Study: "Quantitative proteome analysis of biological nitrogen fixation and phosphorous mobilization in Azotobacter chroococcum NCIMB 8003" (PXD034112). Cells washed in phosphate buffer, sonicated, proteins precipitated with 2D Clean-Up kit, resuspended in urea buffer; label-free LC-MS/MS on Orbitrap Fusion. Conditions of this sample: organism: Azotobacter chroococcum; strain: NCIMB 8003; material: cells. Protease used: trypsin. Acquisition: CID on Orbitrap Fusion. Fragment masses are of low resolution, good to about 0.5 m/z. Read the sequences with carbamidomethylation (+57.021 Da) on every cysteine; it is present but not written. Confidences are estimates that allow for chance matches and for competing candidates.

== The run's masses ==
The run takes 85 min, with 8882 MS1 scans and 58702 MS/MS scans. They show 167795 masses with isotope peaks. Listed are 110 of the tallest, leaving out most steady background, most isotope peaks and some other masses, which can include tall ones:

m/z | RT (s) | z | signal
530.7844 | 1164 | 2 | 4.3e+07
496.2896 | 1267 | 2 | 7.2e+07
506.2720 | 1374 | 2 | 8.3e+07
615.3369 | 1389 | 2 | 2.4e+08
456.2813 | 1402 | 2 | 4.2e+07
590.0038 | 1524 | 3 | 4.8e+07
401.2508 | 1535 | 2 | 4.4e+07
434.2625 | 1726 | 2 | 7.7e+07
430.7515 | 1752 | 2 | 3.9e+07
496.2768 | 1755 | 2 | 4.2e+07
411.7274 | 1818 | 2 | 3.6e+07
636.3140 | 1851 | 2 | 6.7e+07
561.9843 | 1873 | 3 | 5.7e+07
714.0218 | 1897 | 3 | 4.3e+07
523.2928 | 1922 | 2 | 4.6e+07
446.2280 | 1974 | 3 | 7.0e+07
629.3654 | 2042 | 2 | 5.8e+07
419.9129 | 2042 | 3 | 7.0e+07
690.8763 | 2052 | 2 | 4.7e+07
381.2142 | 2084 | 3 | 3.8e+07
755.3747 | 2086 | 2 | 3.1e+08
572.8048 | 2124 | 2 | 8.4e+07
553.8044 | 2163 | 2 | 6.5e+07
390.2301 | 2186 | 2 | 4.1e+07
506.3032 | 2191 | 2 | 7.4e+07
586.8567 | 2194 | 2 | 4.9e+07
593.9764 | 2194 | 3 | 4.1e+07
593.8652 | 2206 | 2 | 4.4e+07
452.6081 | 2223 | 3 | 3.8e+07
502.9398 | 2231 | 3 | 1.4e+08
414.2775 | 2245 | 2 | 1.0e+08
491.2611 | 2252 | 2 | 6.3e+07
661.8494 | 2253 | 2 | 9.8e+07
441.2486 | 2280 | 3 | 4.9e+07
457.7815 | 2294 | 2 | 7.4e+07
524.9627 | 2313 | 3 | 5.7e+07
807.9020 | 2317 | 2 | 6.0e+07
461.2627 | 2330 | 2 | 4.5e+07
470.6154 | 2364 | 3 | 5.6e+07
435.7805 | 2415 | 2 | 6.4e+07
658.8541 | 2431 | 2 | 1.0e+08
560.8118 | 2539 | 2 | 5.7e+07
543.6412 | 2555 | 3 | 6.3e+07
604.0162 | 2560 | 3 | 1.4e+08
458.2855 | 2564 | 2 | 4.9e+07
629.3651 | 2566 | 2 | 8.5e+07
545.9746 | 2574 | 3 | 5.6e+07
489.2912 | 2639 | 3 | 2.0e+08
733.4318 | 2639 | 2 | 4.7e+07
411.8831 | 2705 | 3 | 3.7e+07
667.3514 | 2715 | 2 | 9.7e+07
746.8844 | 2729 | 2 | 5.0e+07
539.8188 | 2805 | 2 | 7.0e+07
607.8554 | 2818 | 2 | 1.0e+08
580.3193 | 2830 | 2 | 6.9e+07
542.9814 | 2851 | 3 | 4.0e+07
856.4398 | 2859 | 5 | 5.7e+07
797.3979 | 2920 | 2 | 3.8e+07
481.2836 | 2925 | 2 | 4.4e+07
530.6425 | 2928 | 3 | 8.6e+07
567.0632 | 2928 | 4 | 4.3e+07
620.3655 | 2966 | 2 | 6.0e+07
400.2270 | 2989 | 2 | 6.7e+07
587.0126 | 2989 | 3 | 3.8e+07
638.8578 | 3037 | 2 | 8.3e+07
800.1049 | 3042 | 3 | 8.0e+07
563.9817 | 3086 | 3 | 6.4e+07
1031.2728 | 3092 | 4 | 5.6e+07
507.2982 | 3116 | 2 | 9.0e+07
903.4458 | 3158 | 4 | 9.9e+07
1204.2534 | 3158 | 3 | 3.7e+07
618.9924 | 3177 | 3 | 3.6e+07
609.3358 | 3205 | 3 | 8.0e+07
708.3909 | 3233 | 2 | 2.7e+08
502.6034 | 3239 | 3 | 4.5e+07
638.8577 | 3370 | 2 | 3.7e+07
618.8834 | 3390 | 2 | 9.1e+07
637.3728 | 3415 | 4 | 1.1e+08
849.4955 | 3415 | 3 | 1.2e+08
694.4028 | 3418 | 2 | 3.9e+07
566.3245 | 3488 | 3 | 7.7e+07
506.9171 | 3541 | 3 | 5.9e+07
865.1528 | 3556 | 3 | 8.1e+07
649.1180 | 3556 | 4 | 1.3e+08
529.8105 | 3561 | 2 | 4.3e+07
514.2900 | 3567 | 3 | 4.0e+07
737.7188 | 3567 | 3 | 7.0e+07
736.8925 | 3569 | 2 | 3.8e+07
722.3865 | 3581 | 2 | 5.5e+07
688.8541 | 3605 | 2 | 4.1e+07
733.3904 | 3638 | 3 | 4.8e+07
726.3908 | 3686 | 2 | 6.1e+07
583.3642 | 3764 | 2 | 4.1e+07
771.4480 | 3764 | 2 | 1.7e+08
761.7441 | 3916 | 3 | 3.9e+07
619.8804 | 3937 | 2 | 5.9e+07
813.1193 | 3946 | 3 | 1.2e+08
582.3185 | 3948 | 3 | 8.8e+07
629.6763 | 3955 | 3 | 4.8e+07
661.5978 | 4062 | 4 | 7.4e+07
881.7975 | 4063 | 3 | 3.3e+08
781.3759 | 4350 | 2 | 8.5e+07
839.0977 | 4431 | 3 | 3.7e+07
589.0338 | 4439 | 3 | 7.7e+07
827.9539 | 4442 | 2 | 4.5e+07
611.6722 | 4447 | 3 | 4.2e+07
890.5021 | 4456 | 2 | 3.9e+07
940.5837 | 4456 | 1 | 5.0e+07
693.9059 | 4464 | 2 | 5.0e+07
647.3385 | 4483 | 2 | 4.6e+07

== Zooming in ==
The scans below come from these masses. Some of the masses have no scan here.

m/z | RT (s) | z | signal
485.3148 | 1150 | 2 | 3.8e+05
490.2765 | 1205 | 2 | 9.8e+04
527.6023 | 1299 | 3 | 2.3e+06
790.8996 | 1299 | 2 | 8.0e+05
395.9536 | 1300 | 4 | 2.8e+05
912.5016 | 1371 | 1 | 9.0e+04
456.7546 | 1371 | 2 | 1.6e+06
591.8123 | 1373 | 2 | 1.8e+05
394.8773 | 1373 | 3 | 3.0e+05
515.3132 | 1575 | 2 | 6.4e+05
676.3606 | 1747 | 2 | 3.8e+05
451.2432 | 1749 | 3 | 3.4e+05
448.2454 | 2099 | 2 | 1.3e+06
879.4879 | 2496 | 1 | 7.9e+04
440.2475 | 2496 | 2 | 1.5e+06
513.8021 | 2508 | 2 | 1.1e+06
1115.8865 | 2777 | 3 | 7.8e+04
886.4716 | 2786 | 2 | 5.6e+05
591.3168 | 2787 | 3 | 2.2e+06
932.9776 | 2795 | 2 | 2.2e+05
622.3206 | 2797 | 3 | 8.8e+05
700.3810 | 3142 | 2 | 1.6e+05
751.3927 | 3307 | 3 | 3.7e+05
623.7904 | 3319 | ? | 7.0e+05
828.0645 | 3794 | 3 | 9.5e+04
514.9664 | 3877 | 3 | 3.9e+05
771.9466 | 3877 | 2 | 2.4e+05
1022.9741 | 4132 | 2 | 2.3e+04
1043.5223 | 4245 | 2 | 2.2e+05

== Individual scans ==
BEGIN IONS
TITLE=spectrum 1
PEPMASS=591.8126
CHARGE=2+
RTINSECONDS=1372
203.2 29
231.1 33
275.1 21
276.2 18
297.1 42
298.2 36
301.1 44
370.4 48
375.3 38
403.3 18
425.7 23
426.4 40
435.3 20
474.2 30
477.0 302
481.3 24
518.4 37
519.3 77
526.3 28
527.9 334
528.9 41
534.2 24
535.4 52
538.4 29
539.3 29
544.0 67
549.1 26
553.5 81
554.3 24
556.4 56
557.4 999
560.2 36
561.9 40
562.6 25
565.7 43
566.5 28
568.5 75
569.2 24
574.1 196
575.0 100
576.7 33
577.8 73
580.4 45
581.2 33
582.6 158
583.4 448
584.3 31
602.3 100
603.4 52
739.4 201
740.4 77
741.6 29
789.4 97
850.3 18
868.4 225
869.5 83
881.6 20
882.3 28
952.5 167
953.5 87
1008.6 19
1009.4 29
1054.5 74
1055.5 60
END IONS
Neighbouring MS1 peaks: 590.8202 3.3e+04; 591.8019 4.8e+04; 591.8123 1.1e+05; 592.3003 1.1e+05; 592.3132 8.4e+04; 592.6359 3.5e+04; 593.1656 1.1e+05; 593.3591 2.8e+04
Interpreted peaks: y3 (375.3), y5 (602.3), y6 (739.4), y7 (868.4), y8 (1054.5), y8++ (527.9), b8 (1008.6), y7-H2O (850.3), b2-H2O (297.1), p-H2O++ (582.6), y5 isotope (603.4), y6 isotope (740.4), y7 isotope (869.5), y8 isotope (1055.5)
Suggested sequence: KWEHNLAER - 0.99

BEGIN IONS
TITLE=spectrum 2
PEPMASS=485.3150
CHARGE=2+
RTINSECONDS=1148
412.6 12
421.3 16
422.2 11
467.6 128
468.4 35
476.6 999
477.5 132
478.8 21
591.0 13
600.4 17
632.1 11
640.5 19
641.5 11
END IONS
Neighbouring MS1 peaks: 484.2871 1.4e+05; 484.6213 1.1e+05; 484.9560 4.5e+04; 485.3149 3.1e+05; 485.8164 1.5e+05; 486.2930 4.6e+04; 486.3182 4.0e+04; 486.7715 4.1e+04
Interpreted peaks: p-H2O++ (476.6)
Suggested sequence: QLKPKLDK - 0.98

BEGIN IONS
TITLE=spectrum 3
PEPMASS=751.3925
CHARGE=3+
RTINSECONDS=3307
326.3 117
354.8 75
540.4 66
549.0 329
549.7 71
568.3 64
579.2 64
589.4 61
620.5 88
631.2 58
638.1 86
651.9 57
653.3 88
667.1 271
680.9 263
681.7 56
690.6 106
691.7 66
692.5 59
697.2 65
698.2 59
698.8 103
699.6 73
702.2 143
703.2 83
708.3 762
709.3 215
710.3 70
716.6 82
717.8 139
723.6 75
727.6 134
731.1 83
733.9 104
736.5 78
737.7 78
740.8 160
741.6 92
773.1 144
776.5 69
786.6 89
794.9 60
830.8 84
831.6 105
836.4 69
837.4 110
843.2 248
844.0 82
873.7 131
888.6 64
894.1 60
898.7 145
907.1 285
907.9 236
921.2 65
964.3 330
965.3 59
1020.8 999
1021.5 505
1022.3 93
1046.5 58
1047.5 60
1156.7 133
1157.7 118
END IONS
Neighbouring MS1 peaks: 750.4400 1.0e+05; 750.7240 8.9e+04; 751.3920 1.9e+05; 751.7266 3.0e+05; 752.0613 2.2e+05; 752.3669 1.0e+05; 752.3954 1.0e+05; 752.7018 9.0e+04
Interpreted peaks: y6 (708.3), y6++ (354.8), y7 (836.4), y9++ (549.0), y12++ (690.6), y15++ (843.2), y17++ (964.3), y18++ (1020.8), y18+++ (680.9), b3 (326.3), b5 (568.3), b8 (873.7), b11 (1156.7), b14++ (773.1), y6 isotope (709.3), b11 isotope (1157.7)
Suggested sequence: IVLIEPHAPGEPYQPSYDAR - 0.90

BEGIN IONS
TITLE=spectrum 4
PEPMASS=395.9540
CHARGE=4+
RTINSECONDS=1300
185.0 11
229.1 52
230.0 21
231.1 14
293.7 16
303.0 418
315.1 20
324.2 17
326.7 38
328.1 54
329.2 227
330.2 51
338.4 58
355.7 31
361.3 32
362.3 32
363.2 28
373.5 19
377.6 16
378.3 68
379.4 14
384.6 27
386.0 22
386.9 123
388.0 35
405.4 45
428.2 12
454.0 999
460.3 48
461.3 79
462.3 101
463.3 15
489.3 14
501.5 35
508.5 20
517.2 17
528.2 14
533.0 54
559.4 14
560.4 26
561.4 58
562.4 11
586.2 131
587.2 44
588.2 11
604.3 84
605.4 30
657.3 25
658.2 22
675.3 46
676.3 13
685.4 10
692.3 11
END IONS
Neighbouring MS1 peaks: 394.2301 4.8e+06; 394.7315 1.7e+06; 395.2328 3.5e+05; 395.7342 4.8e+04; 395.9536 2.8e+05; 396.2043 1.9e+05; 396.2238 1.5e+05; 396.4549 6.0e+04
Interpreted peaks: y7++ (405.4), y8++ (454.0), y8+++ (303.0), b5 (604.3), b6 (675.3), b7++ (386.9), b5-H2O (586.2), b6-H2O (657.3), b5 isotope (605.4), b6 isotope (676.3)
Suggested sequence: CNIESAPGVHGQRR - 0.99

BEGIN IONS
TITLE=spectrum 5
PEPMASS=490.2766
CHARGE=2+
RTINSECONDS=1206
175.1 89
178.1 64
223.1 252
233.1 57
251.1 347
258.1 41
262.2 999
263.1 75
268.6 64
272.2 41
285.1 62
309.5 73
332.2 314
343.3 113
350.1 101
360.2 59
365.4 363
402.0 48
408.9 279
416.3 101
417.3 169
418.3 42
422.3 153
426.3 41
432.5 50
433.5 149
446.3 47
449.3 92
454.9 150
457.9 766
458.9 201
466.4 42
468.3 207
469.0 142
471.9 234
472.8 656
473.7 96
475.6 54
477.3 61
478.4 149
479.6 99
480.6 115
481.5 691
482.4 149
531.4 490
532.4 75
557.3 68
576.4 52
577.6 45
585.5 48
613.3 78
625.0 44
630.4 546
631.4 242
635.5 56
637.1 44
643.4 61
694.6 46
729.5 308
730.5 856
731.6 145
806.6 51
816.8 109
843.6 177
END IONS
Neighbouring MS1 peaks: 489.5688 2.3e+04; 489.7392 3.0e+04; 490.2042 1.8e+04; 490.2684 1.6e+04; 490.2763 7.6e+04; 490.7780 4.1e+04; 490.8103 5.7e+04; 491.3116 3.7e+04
Interpreted peaks: y1 (175.1), y3 (360.2), y4 (417.3), y5 (531.4), y6 (630.4), y7 (729.5), y7++ (365.4), y8++ (408.9), b2 (251.1), b3 (350.1), b4 (449.3), y3-NH3 (343.3), y6-NH3 (613.3), b2-H2O (233.1), b3-H2O (332.2), a2 (223.1), p-H2O++ (481.5), y4 isotope (418.3), y5 isotope (532.4), y6 isotope (631.4)
Suggested sequence: YSVVNGGKR - 0.99

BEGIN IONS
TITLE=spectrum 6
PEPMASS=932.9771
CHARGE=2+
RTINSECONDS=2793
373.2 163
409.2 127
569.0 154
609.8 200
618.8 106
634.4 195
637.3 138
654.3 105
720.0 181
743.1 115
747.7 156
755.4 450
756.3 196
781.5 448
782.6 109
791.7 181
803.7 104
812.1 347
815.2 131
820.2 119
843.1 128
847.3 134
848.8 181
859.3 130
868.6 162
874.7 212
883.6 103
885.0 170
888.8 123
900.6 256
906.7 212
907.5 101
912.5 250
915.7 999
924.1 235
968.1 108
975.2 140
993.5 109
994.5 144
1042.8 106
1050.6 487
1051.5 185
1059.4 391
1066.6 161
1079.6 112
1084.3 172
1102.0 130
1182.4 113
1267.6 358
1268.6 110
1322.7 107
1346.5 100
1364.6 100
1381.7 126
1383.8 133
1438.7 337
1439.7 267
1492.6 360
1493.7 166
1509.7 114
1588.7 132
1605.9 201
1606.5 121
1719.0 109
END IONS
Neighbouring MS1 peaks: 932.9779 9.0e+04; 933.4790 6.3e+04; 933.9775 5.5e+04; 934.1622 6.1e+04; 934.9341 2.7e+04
Interpreted peaks: y3 (373.2), y7 (781.5), y9 (993.5), y10 (1050.6), y12 (1267.6), y12++ (634.4), y13 (1381.7), y14 (1438.7), y14++ (720.0), y15 (1509.7), y15++ (755.4), y16++ (812.1), y17++ (868.6), b15 (1492.6), b7-H2O (637.3), b16-NH3 (1588.7), b16 or y16-NH3 (1605.9), p-H2O++ (924.1), y7 isotope (782.6), y10 isotope (1051.5), y12 isotope (1268.6), y14 isotope (1439.7), b15 isotope (1493.7)
Suggested sequence: EIIAGNGCGPDGDHVLLK - 0.99

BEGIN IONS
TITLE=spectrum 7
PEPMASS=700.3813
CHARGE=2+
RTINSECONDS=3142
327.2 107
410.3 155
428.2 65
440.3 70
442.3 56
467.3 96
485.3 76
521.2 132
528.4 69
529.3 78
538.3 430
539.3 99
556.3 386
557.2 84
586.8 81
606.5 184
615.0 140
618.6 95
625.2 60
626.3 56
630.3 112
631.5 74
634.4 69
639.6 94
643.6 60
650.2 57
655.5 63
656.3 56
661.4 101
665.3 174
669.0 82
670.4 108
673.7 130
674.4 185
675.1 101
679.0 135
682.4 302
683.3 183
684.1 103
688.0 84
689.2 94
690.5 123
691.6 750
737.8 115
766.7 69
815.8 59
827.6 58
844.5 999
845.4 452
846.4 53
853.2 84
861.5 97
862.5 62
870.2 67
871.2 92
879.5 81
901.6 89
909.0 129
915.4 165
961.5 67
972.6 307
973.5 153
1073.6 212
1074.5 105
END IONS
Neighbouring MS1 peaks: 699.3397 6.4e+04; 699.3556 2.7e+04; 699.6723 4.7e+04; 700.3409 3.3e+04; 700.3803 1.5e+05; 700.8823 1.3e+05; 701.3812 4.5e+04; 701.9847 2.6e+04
Interpreted peaks: y4 (521.2), y5 (634.4), y7 (844.5), y8 (915.4), y9 (972.6), y10 (1073.6), b4 (327.2), b5 (428.2), b6 (485.3), b7 (556.3), b10 (879.5), b5-H2O (410.3), b6-H2O (467.3), b7-H2O (538.3), b10-H2O (861.5), p-H2O++ (691.6), b7-H2O isotope (539.3), b7 isotope (557.2), y7 isotope (845.4), b10-H2O isotope (862.5), y9 isotope (973.5), y10 isotope (1074.5)
Suggested sequence: AALATGAPILCDAR - 0.99

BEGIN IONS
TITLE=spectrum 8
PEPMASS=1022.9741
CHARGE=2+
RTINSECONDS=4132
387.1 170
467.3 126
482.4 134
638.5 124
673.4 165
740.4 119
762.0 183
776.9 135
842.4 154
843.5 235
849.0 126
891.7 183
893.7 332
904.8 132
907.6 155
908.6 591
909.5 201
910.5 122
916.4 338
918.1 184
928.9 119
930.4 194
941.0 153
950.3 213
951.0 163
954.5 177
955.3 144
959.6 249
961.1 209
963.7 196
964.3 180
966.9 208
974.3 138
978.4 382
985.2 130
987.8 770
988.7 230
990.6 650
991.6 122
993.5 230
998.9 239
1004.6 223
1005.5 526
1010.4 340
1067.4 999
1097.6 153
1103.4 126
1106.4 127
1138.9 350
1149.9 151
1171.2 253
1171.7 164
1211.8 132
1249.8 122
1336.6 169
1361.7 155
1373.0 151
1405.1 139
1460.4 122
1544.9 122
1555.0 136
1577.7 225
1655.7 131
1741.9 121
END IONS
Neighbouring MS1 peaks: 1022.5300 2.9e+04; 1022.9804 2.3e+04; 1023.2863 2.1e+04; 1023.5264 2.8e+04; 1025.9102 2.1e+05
Interpreted peaks: y3 (467.3), y8 (1010.4), y9 (1067.4), y17++ (987.8), b6 (673.4), b9 (978.4), b13 (1336.6), b16 (1741.9), a4 (387.1)
Suggested sequence: AVEDEEYAAGPFGELYER - 0.90

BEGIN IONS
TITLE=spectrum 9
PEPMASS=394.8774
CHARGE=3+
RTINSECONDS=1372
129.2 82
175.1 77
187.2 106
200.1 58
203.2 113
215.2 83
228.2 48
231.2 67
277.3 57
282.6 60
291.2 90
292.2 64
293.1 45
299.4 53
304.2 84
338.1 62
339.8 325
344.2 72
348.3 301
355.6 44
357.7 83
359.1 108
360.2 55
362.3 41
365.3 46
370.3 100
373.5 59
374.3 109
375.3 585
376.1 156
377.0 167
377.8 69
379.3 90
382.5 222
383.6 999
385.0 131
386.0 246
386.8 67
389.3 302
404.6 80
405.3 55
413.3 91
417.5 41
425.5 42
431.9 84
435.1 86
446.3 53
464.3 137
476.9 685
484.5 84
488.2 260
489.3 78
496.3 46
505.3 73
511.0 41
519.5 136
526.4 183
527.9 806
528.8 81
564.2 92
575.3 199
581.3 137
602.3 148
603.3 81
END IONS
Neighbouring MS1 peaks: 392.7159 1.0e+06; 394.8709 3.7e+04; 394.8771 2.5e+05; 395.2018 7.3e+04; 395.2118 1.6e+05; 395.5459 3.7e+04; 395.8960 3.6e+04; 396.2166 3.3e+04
The same neutral mass as scan 1, at another charge and at about the same time. Recurring here: scan 1's y3, y5 and y8++.
Interpreted peaks: y1 (175.1), y2 (304.2), y3 (375.3), y4 (488.2), y5 (602.3), y6++ (370.3), y7++ (435.1), y8++ (527.9), b4 (581.3), b4++ (291.2), b5++ (348.3), p-H2O+++ (389.3), y3 isotope (376.1), y4 isotope (489.3)
Suggested sequence: KWEHNLAER - 0.99

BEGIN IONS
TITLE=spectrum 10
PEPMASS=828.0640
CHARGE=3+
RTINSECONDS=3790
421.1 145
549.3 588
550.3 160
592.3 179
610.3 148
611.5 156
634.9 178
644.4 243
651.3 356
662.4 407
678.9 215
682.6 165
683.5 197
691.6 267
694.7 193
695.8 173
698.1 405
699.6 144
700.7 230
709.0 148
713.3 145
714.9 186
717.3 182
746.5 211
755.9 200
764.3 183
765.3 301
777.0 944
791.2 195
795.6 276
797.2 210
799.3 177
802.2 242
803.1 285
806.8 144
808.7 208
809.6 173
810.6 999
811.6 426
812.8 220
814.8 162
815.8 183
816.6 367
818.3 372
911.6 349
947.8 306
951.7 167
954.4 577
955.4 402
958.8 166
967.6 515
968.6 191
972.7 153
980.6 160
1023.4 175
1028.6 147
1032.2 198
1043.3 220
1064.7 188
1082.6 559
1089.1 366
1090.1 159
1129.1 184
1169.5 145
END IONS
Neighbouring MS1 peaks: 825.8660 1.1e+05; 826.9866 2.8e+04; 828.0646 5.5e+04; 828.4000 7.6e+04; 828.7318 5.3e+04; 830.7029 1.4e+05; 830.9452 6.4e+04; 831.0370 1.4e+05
Interpreted peaks: y4 (549.3), y5 (662.4), y7 (954.4), y8 (1082.6), b5 (651.3), b12++ (765.3), b15++ (967.6), b16++ (1032.2), b10++ or y5-H2O (644.4), y4 isotope (550.3), y7 isotope (955.4)
Suggested sequence: YETTRQEEYSLQEYLELCK - 0.75

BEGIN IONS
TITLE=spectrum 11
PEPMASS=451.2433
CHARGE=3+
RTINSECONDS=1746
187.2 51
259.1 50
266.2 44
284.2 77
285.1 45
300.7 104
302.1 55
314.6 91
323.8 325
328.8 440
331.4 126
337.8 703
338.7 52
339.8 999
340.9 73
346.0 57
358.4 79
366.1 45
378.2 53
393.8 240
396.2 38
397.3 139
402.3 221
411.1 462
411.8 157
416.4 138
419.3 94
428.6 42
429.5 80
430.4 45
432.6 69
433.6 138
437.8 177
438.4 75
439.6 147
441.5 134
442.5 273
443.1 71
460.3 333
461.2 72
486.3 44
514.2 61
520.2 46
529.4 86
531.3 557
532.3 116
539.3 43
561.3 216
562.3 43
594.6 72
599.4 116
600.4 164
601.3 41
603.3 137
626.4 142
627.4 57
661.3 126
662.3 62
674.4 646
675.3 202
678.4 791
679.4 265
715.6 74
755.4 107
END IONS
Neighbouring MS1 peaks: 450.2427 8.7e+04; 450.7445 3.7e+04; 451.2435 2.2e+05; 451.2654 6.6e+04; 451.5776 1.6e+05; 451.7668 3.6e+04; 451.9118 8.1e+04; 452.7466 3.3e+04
Interpreted peaks: y5 (531.3), y5++ (266.2), y6 (678.4), y6++ (339.8), y7++ (396.2), b5 (561.3), b6 (674.4), b6++ (337.8), b7++ (411.1), b10++ (539.3), b11++ (603.3), y6-NH3 (661.3), b6-H2O++ (328.8), b7-H2O++ (402.3), b8-H2O++ or y8-H2O++ (437.8), y4 or b4 (460.3), y5 isotope (532.3), b5 isotope (562.3), y6-NH3 isotope (662.3), b6 isotope (675.3), y6 isotope (679.4)
Suggested sequence: SRSETLFANAQK - 0.99

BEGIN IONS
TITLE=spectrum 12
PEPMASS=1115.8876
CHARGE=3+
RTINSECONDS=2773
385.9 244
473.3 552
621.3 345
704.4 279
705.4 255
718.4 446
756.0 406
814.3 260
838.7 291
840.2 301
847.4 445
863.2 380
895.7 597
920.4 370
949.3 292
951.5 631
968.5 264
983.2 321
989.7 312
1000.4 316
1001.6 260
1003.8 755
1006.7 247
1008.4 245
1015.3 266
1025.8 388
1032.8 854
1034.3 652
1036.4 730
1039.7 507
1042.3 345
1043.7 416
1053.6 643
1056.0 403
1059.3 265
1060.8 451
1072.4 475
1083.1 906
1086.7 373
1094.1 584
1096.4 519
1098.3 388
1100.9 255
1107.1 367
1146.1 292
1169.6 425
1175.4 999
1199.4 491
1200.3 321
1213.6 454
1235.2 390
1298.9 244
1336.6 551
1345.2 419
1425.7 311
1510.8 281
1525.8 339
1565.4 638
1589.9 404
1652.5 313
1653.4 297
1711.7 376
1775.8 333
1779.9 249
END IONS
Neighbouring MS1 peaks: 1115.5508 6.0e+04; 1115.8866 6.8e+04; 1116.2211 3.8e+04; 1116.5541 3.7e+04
Interpreted peaks: no assignments
Suggested sequence: unknown

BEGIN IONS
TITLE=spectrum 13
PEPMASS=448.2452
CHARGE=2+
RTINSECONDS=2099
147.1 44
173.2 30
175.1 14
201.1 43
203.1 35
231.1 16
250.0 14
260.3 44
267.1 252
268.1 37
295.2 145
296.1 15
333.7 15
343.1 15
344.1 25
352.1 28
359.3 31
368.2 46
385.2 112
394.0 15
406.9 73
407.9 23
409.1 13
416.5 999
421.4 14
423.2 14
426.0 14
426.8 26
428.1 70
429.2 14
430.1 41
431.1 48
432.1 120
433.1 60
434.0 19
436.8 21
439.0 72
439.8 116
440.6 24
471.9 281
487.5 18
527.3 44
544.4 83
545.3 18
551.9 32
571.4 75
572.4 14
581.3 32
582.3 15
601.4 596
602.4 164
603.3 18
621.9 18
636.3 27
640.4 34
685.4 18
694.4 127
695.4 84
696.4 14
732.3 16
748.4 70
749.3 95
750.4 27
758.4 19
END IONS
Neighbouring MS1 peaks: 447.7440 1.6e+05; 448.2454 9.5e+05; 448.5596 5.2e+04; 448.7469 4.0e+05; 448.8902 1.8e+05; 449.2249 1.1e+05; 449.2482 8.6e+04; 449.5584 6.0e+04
Interpreted peaks: y1 (147.1), y2 (260.3), y3 (359.3), y5 (544.4), y6 (601.4), y7 (748.4), b2 (295.2), b3 (352.1), b6 (636.3), b7 (749.3), y5-NH3 (527.3), a2 (267.1), y5 isotope (545.3), y6 isotope (602.4), b7 isotope (750.4)
Suggested sequence: M(+15.99)FGGQVIK - 0.85 or MYGGQVIK - 0.10

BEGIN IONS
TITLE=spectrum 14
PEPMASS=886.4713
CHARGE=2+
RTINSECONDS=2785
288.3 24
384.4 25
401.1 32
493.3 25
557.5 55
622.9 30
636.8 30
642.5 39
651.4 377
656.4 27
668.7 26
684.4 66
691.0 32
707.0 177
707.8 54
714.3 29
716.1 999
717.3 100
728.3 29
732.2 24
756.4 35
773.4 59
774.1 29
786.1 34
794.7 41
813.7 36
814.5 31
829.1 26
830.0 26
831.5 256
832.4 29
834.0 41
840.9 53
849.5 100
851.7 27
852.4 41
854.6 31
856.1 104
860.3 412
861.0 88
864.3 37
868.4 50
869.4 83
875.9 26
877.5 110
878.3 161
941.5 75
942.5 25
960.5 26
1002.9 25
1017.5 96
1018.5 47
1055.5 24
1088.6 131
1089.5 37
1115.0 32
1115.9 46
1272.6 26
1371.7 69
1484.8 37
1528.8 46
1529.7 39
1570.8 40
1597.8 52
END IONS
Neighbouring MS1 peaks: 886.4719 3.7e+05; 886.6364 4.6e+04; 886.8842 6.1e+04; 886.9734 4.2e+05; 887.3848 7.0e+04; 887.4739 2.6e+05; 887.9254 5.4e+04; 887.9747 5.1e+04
Interpreted peaks: y2 (288.3), y5 (557.5), y7 (831.5), y8 (960.5), y9 (1017.5), y10 (1088.6), y11++ (622.9), y12++ (651.4), y13++ (716.1), y14++ (773.4), y15++ (830.0), b6 (684.4), b9 (941.5), b10 (1055.5), b12 (1272.6), b13 (1371.7), b14 (1484.8), b15 (1597.8), y13-H2O++ (707.0), y14-NH3 (1528.8), a6 (656.4), p-H2O++ (877.5), p-NH3++ (878.3), y7 isotope (832.4), y9 isotope (1018.5), y10 isotope (1089.5), y14-NH3 isotope (1529.7)
Suggested sequence: LLDEGRAGENCGVLLR - 0.99

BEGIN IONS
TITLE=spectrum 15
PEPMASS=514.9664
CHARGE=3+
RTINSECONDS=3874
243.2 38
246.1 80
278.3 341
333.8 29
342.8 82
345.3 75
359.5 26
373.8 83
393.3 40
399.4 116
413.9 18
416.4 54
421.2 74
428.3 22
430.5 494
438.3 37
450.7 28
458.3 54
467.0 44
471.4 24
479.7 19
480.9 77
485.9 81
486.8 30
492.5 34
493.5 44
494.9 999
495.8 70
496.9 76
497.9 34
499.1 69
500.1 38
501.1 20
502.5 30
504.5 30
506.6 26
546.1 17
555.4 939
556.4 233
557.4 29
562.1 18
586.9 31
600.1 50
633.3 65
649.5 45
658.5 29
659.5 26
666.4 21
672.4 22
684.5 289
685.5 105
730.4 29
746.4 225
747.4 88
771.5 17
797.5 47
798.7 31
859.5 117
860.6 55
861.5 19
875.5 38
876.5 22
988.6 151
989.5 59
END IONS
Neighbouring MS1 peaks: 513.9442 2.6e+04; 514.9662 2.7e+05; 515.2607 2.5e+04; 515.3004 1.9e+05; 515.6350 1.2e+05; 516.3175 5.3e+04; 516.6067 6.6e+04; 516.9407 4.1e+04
Interpreted peaks: y2 (246.1), y3 (345.3), y4 (458.3), y5 (555.4), y5++ (278.3), y6 (684.5), y6++ (342.8), y7 (797.5), y7++ (399.4), b5 (633.3), b6 (746.4), b6++ (373.8), b7 (859.5), b7++ (430.5), b8 (988.6), b8++ (494.9), b11++ (649.5), y6-H2O (666.4), b8-H2O++ (485.9), y5 isotope (556.4), y6 isotope (685.5), b6 isotope (747.4), b7 isotope (860.6), b8 isotope (989.5)
Suggested sequence: ERFEALIEPLVAR - 0.99

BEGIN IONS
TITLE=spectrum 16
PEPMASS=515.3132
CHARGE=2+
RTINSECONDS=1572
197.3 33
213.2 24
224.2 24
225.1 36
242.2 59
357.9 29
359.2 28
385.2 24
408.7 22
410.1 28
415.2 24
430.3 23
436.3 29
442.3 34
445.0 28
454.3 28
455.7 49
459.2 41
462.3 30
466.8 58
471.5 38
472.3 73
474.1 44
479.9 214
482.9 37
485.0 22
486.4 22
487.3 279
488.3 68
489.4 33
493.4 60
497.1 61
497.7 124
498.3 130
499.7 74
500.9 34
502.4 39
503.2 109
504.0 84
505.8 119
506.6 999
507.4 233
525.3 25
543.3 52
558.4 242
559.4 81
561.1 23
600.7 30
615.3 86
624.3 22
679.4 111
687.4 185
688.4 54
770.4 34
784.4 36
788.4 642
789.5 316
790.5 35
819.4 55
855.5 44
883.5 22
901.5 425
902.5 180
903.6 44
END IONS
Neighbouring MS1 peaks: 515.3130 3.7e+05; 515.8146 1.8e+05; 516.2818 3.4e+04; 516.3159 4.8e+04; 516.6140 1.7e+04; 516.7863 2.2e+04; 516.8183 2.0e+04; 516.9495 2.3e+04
Interpreted peaks: y4 (430.3), y5 (487.3), y6 (558.4), y7 (687.4), y8 (788.4), y9 (901.5), b2 (242.2), b4 (472.3), b5 (543.3), b8 (784.4), b9 (855.5), y8-H2O (770.4), y9-H2O (883.5), b2-H2O (224.2), b2-NH3 (225.1), b4-H2O (454.3), b5-H2O (525.3), p-H2O++ (506.6), y5 isotope (488.3), y6 isotope (559.4), y7 isotope (688.4), y8 isotope (789.5), y9 isotope (902.5)
Suggested sequence: KLTEAGALAR - 0.99

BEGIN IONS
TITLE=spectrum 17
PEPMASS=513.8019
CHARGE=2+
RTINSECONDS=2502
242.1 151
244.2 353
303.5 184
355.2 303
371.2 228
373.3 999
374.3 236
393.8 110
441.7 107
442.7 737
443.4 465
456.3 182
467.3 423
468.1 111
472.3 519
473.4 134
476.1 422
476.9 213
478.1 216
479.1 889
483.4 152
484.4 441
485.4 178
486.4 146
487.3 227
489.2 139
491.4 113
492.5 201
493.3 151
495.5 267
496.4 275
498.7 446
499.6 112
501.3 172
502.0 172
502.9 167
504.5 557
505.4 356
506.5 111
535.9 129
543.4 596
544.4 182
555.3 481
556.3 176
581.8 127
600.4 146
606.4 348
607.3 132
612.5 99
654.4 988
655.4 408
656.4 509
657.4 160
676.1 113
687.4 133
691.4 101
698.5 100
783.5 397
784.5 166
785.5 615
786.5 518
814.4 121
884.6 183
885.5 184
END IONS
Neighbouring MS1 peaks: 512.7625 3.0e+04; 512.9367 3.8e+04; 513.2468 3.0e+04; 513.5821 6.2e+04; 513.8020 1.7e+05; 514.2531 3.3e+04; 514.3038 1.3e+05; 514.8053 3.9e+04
Interpreted peaks: y2 (244.2), y3 (373.3), y4 (472.3), y5 (543.4), y6 (656.4), y7 (785.5), y8 (884.6), y8++ (442.7), b3 (242.1), b4 (371.2), b5 (484.4), b6 (555.3), b7 (654.4), b8 (783.5), y3 isotope (374.3), y4 isotope (473.4), b5 isotope (485.4), y5 isotope (544.4), b6 isotope (556.3), b7 isotope (655.4), y6 isotope (657.4), b8 isotope (784.5)
Suggested sequence: AAVELAVEPK - 0.99

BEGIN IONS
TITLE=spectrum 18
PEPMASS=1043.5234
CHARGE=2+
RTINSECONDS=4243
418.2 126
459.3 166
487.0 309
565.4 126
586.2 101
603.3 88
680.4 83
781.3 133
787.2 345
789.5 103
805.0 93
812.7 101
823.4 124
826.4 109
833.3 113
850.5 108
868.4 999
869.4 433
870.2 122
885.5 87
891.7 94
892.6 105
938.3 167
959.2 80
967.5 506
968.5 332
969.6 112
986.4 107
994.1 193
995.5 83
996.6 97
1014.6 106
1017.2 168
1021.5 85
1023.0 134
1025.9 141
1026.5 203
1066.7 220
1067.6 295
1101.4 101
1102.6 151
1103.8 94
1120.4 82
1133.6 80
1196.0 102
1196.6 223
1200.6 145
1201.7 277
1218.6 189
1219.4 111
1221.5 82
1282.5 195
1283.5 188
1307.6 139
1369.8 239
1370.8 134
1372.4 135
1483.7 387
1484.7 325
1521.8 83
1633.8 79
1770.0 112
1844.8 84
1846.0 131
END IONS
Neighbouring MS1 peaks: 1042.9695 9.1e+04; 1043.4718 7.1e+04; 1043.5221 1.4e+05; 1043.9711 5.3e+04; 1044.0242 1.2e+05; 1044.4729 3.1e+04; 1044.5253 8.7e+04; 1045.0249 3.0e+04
Interpreted peaks: y4 (418.2), y5 (565.4), y6 (680.4), y7 (781.3), y8 (868.4), y9 (967.5), y10 (1066.7), y12 (1282.5), y13 (1369.8), y14 (1483.7), y17 (1844.8), b5 (603.3), b11 (1218.6), b14 (1521.8), y8-H2O (850.5), b5-NH3 (586.2), b10-NH3 (1102.6), b11-H2O (1200.6), y8 isotope (869.4), y9 isotope (968.5), b10-NH3 isotope (1103.8), b11 isotope (1219.4), y12 isotope (1283.5), y13 isotope (1370.8), y14 isotope (1484.7)
Suggested sequence: QIDFVNSSEVVSTDFVGSR - 0.99

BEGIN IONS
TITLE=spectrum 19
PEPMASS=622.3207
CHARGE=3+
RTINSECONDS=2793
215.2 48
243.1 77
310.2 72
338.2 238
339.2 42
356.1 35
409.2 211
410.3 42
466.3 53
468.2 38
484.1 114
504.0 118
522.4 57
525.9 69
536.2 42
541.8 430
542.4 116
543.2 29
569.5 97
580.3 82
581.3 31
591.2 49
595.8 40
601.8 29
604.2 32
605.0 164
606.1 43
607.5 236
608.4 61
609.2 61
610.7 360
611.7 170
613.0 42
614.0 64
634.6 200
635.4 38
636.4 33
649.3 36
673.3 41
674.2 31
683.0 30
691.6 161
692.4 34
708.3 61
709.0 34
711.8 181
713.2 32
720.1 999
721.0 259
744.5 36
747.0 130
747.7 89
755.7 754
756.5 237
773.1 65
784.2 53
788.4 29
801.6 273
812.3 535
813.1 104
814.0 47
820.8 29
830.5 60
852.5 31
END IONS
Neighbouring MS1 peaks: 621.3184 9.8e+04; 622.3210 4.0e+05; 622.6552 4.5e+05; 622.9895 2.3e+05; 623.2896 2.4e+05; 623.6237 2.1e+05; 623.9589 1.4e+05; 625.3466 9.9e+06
Same neutral mass as scan 6, at another charge and at about the same time. Recurring here: scan 6's y12++, y14++, y15++ and y16++.
Interpreted peaks: y10++ (525.9), y12++ (634.6), y13++ (691.6), y14++ (720.1), y15++ (755.7), y15+++ (504.0), y16++ (812.3), y16+++ (541.8), b3 (356.1), b5 (484.1), b15++ (747.0), b3-H2O (338.2), b4-H2O (409.2), b5-H2O (466.3), b6-H2O (580.3), b4-H2O isotope (410.3)
Suggested sequence: EIIAGNGCGPDGDHVLLK - 0.99

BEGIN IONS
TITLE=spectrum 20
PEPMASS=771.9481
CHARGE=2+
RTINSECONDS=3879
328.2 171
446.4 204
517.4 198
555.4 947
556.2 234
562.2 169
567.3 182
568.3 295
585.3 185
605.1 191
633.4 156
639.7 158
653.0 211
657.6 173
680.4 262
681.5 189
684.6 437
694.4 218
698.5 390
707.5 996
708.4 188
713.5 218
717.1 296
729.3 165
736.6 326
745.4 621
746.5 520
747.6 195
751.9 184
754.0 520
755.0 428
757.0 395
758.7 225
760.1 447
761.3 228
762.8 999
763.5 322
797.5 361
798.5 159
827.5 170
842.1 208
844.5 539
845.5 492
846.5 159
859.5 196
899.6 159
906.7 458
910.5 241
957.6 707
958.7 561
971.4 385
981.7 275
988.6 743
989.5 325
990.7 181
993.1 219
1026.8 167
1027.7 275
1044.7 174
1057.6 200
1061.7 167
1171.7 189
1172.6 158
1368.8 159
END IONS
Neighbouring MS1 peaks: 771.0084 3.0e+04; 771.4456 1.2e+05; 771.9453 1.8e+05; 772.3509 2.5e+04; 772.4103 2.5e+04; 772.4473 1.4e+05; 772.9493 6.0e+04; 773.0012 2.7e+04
The same neutral mass as scan 15, in a different charge state and at about the same time. Recurring here: scan 15's b5, b7, b8, y5, y6 and y7.
Interpreted peaks: y5 (555.4), y6 (684.6), y7 (797.5), y8 (910.5), y9 (981.7), y12++ (707.5), b4 (562.2), b5 (633.4), b7 (859.5), b8 (988.6), b12 (1368.8), y3-NH3 (328.2), a9 (1057.6), p-H2O++ (762.8), y5 isotope (556.2), y7 isotope (798.5), b8 isotope (989.5)
Suggested sequence: ERFEALIEPLVAR - 0.99

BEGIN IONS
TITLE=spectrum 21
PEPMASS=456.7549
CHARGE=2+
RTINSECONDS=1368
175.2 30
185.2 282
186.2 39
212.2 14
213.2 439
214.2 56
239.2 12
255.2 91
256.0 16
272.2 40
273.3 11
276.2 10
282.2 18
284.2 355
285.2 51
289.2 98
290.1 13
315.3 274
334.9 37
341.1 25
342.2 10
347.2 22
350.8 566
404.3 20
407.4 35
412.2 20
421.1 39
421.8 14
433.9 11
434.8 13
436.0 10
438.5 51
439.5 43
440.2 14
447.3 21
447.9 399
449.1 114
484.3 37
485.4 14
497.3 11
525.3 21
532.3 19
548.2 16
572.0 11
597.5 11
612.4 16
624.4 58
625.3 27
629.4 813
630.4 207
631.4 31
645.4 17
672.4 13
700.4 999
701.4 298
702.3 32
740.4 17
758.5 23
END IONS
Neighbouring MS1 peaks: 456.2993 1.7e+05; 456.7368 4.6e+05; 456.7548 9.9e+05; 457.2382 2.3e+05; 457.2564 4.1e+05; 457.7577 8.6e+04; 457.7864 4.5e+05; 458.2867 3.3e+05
Interpreted peaks: y1 (175.2), y2 (289.2), y5 (629.4), y5++ (315.3), y6 (700.4), y6++ (350.8), y7++ (407.4), b2 (213.2), b3 (284.2), b6 (624.4), y2-NH3 (272.2), a2 (185.2), p-H2O++ (447.9), b6 isotope (625.3), y5 isotope (630.4), y6 isotope (701.4)
Suggested sequence: VIAPQDNR - 0.99

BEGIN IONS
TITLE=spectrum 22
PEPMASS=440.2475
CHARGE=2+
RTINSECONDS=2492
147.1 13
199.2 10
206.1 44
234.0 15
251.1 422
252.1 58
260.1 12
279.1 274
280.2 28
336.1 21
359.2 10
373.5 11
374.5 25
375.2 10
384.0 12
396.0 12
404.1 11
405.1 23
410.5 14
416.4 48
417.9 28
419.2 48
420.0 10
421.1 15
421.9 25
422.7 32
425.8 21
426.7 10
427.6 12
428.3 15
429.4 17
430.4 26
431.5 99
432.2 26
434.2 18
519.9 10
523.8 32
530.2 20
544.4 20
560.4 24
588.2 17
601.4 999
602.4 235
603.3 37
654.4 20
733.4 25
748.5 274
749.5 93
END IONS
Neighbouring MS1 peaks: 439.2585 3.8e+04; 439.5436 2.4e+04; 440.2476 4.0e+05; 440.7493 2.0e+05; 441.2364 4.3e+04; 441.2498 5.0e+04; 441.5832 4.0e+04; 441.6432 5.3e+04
Compared with scan 13, the neutral mass is about 16.00 Da lighter. Shared peaks include scan 13's y5, y6 and y7. Moved by the same mass: scan 13's b2 to 279.1, b3 to 336.1, b7 to 733.4.
Interpreted peaks: y5 (544.4), y6 (601.4), y7 (748.5), b2 (279.1), b3 (336.1), b7 (733.4), a2 (251.1), p-H2O++ (431.5), y6 isotope (602.4), y7 isotope (749.5)
Suggested sequence: MFGGQVIK - 0.99

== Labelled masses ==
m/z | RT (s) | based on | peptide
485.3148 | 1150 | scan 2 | QLKPKLDK
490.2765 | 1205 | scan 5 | YSVVNGGKR
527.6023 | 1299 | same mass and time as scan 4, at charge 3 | CNIESAPGVHGQRR
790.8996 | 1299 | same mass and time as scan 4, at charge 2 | CNIESAPGVHGQRR
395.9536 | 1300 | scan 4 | CNIESAPGVHGQRR
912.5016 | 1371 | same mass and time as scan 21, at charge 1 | VIAPQDNR
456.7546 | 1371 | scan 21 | VIAPQDNR
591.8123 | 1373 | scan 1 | KWEHNLAER
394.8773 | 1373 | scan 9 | KWEHNLAER
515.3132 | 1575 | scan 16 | KLTEAGALAR
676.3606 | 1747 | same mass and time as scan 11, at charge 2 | SRSETLFANAQK
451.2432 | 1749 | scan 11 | SRSETLFANAQK
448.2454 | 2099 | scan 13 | M(+15.99)FGGQVIK
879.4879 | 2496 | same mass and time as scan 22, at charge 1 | MFGGQVIK
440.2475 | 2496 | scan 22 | MFGGQVIK
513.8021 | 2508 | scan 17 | AAVELAVEPK
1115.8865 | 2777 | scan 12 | no label
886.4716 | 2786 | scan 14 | LLDEGRAGENCGVLLR
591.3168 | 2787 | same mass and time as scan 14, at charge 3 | LLDEGRAGENCGVLLR
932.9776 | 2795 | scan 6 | EIIAGNGCGPDGDHVLLK
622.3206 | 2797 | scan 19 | EIIAGNGCGPDGDHVLLK
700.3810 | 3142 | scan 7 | AALATGAPILCDAR
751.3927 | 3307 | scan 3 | IVLIEPHAPGEPYQPSYDAR
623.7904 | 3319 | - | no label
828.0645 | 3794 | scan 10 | YETTRQEEYSLQEYLELCK (uncertain)
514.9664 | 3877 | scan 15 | ERFEALIEPLVAR
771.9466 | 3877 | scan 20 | ERFEALIEPLVAR
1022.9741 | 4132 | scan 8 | AVEDEEYAAGPFGELYER
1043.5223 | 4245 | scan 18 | QIDFVNSSEVVSTDFVGSR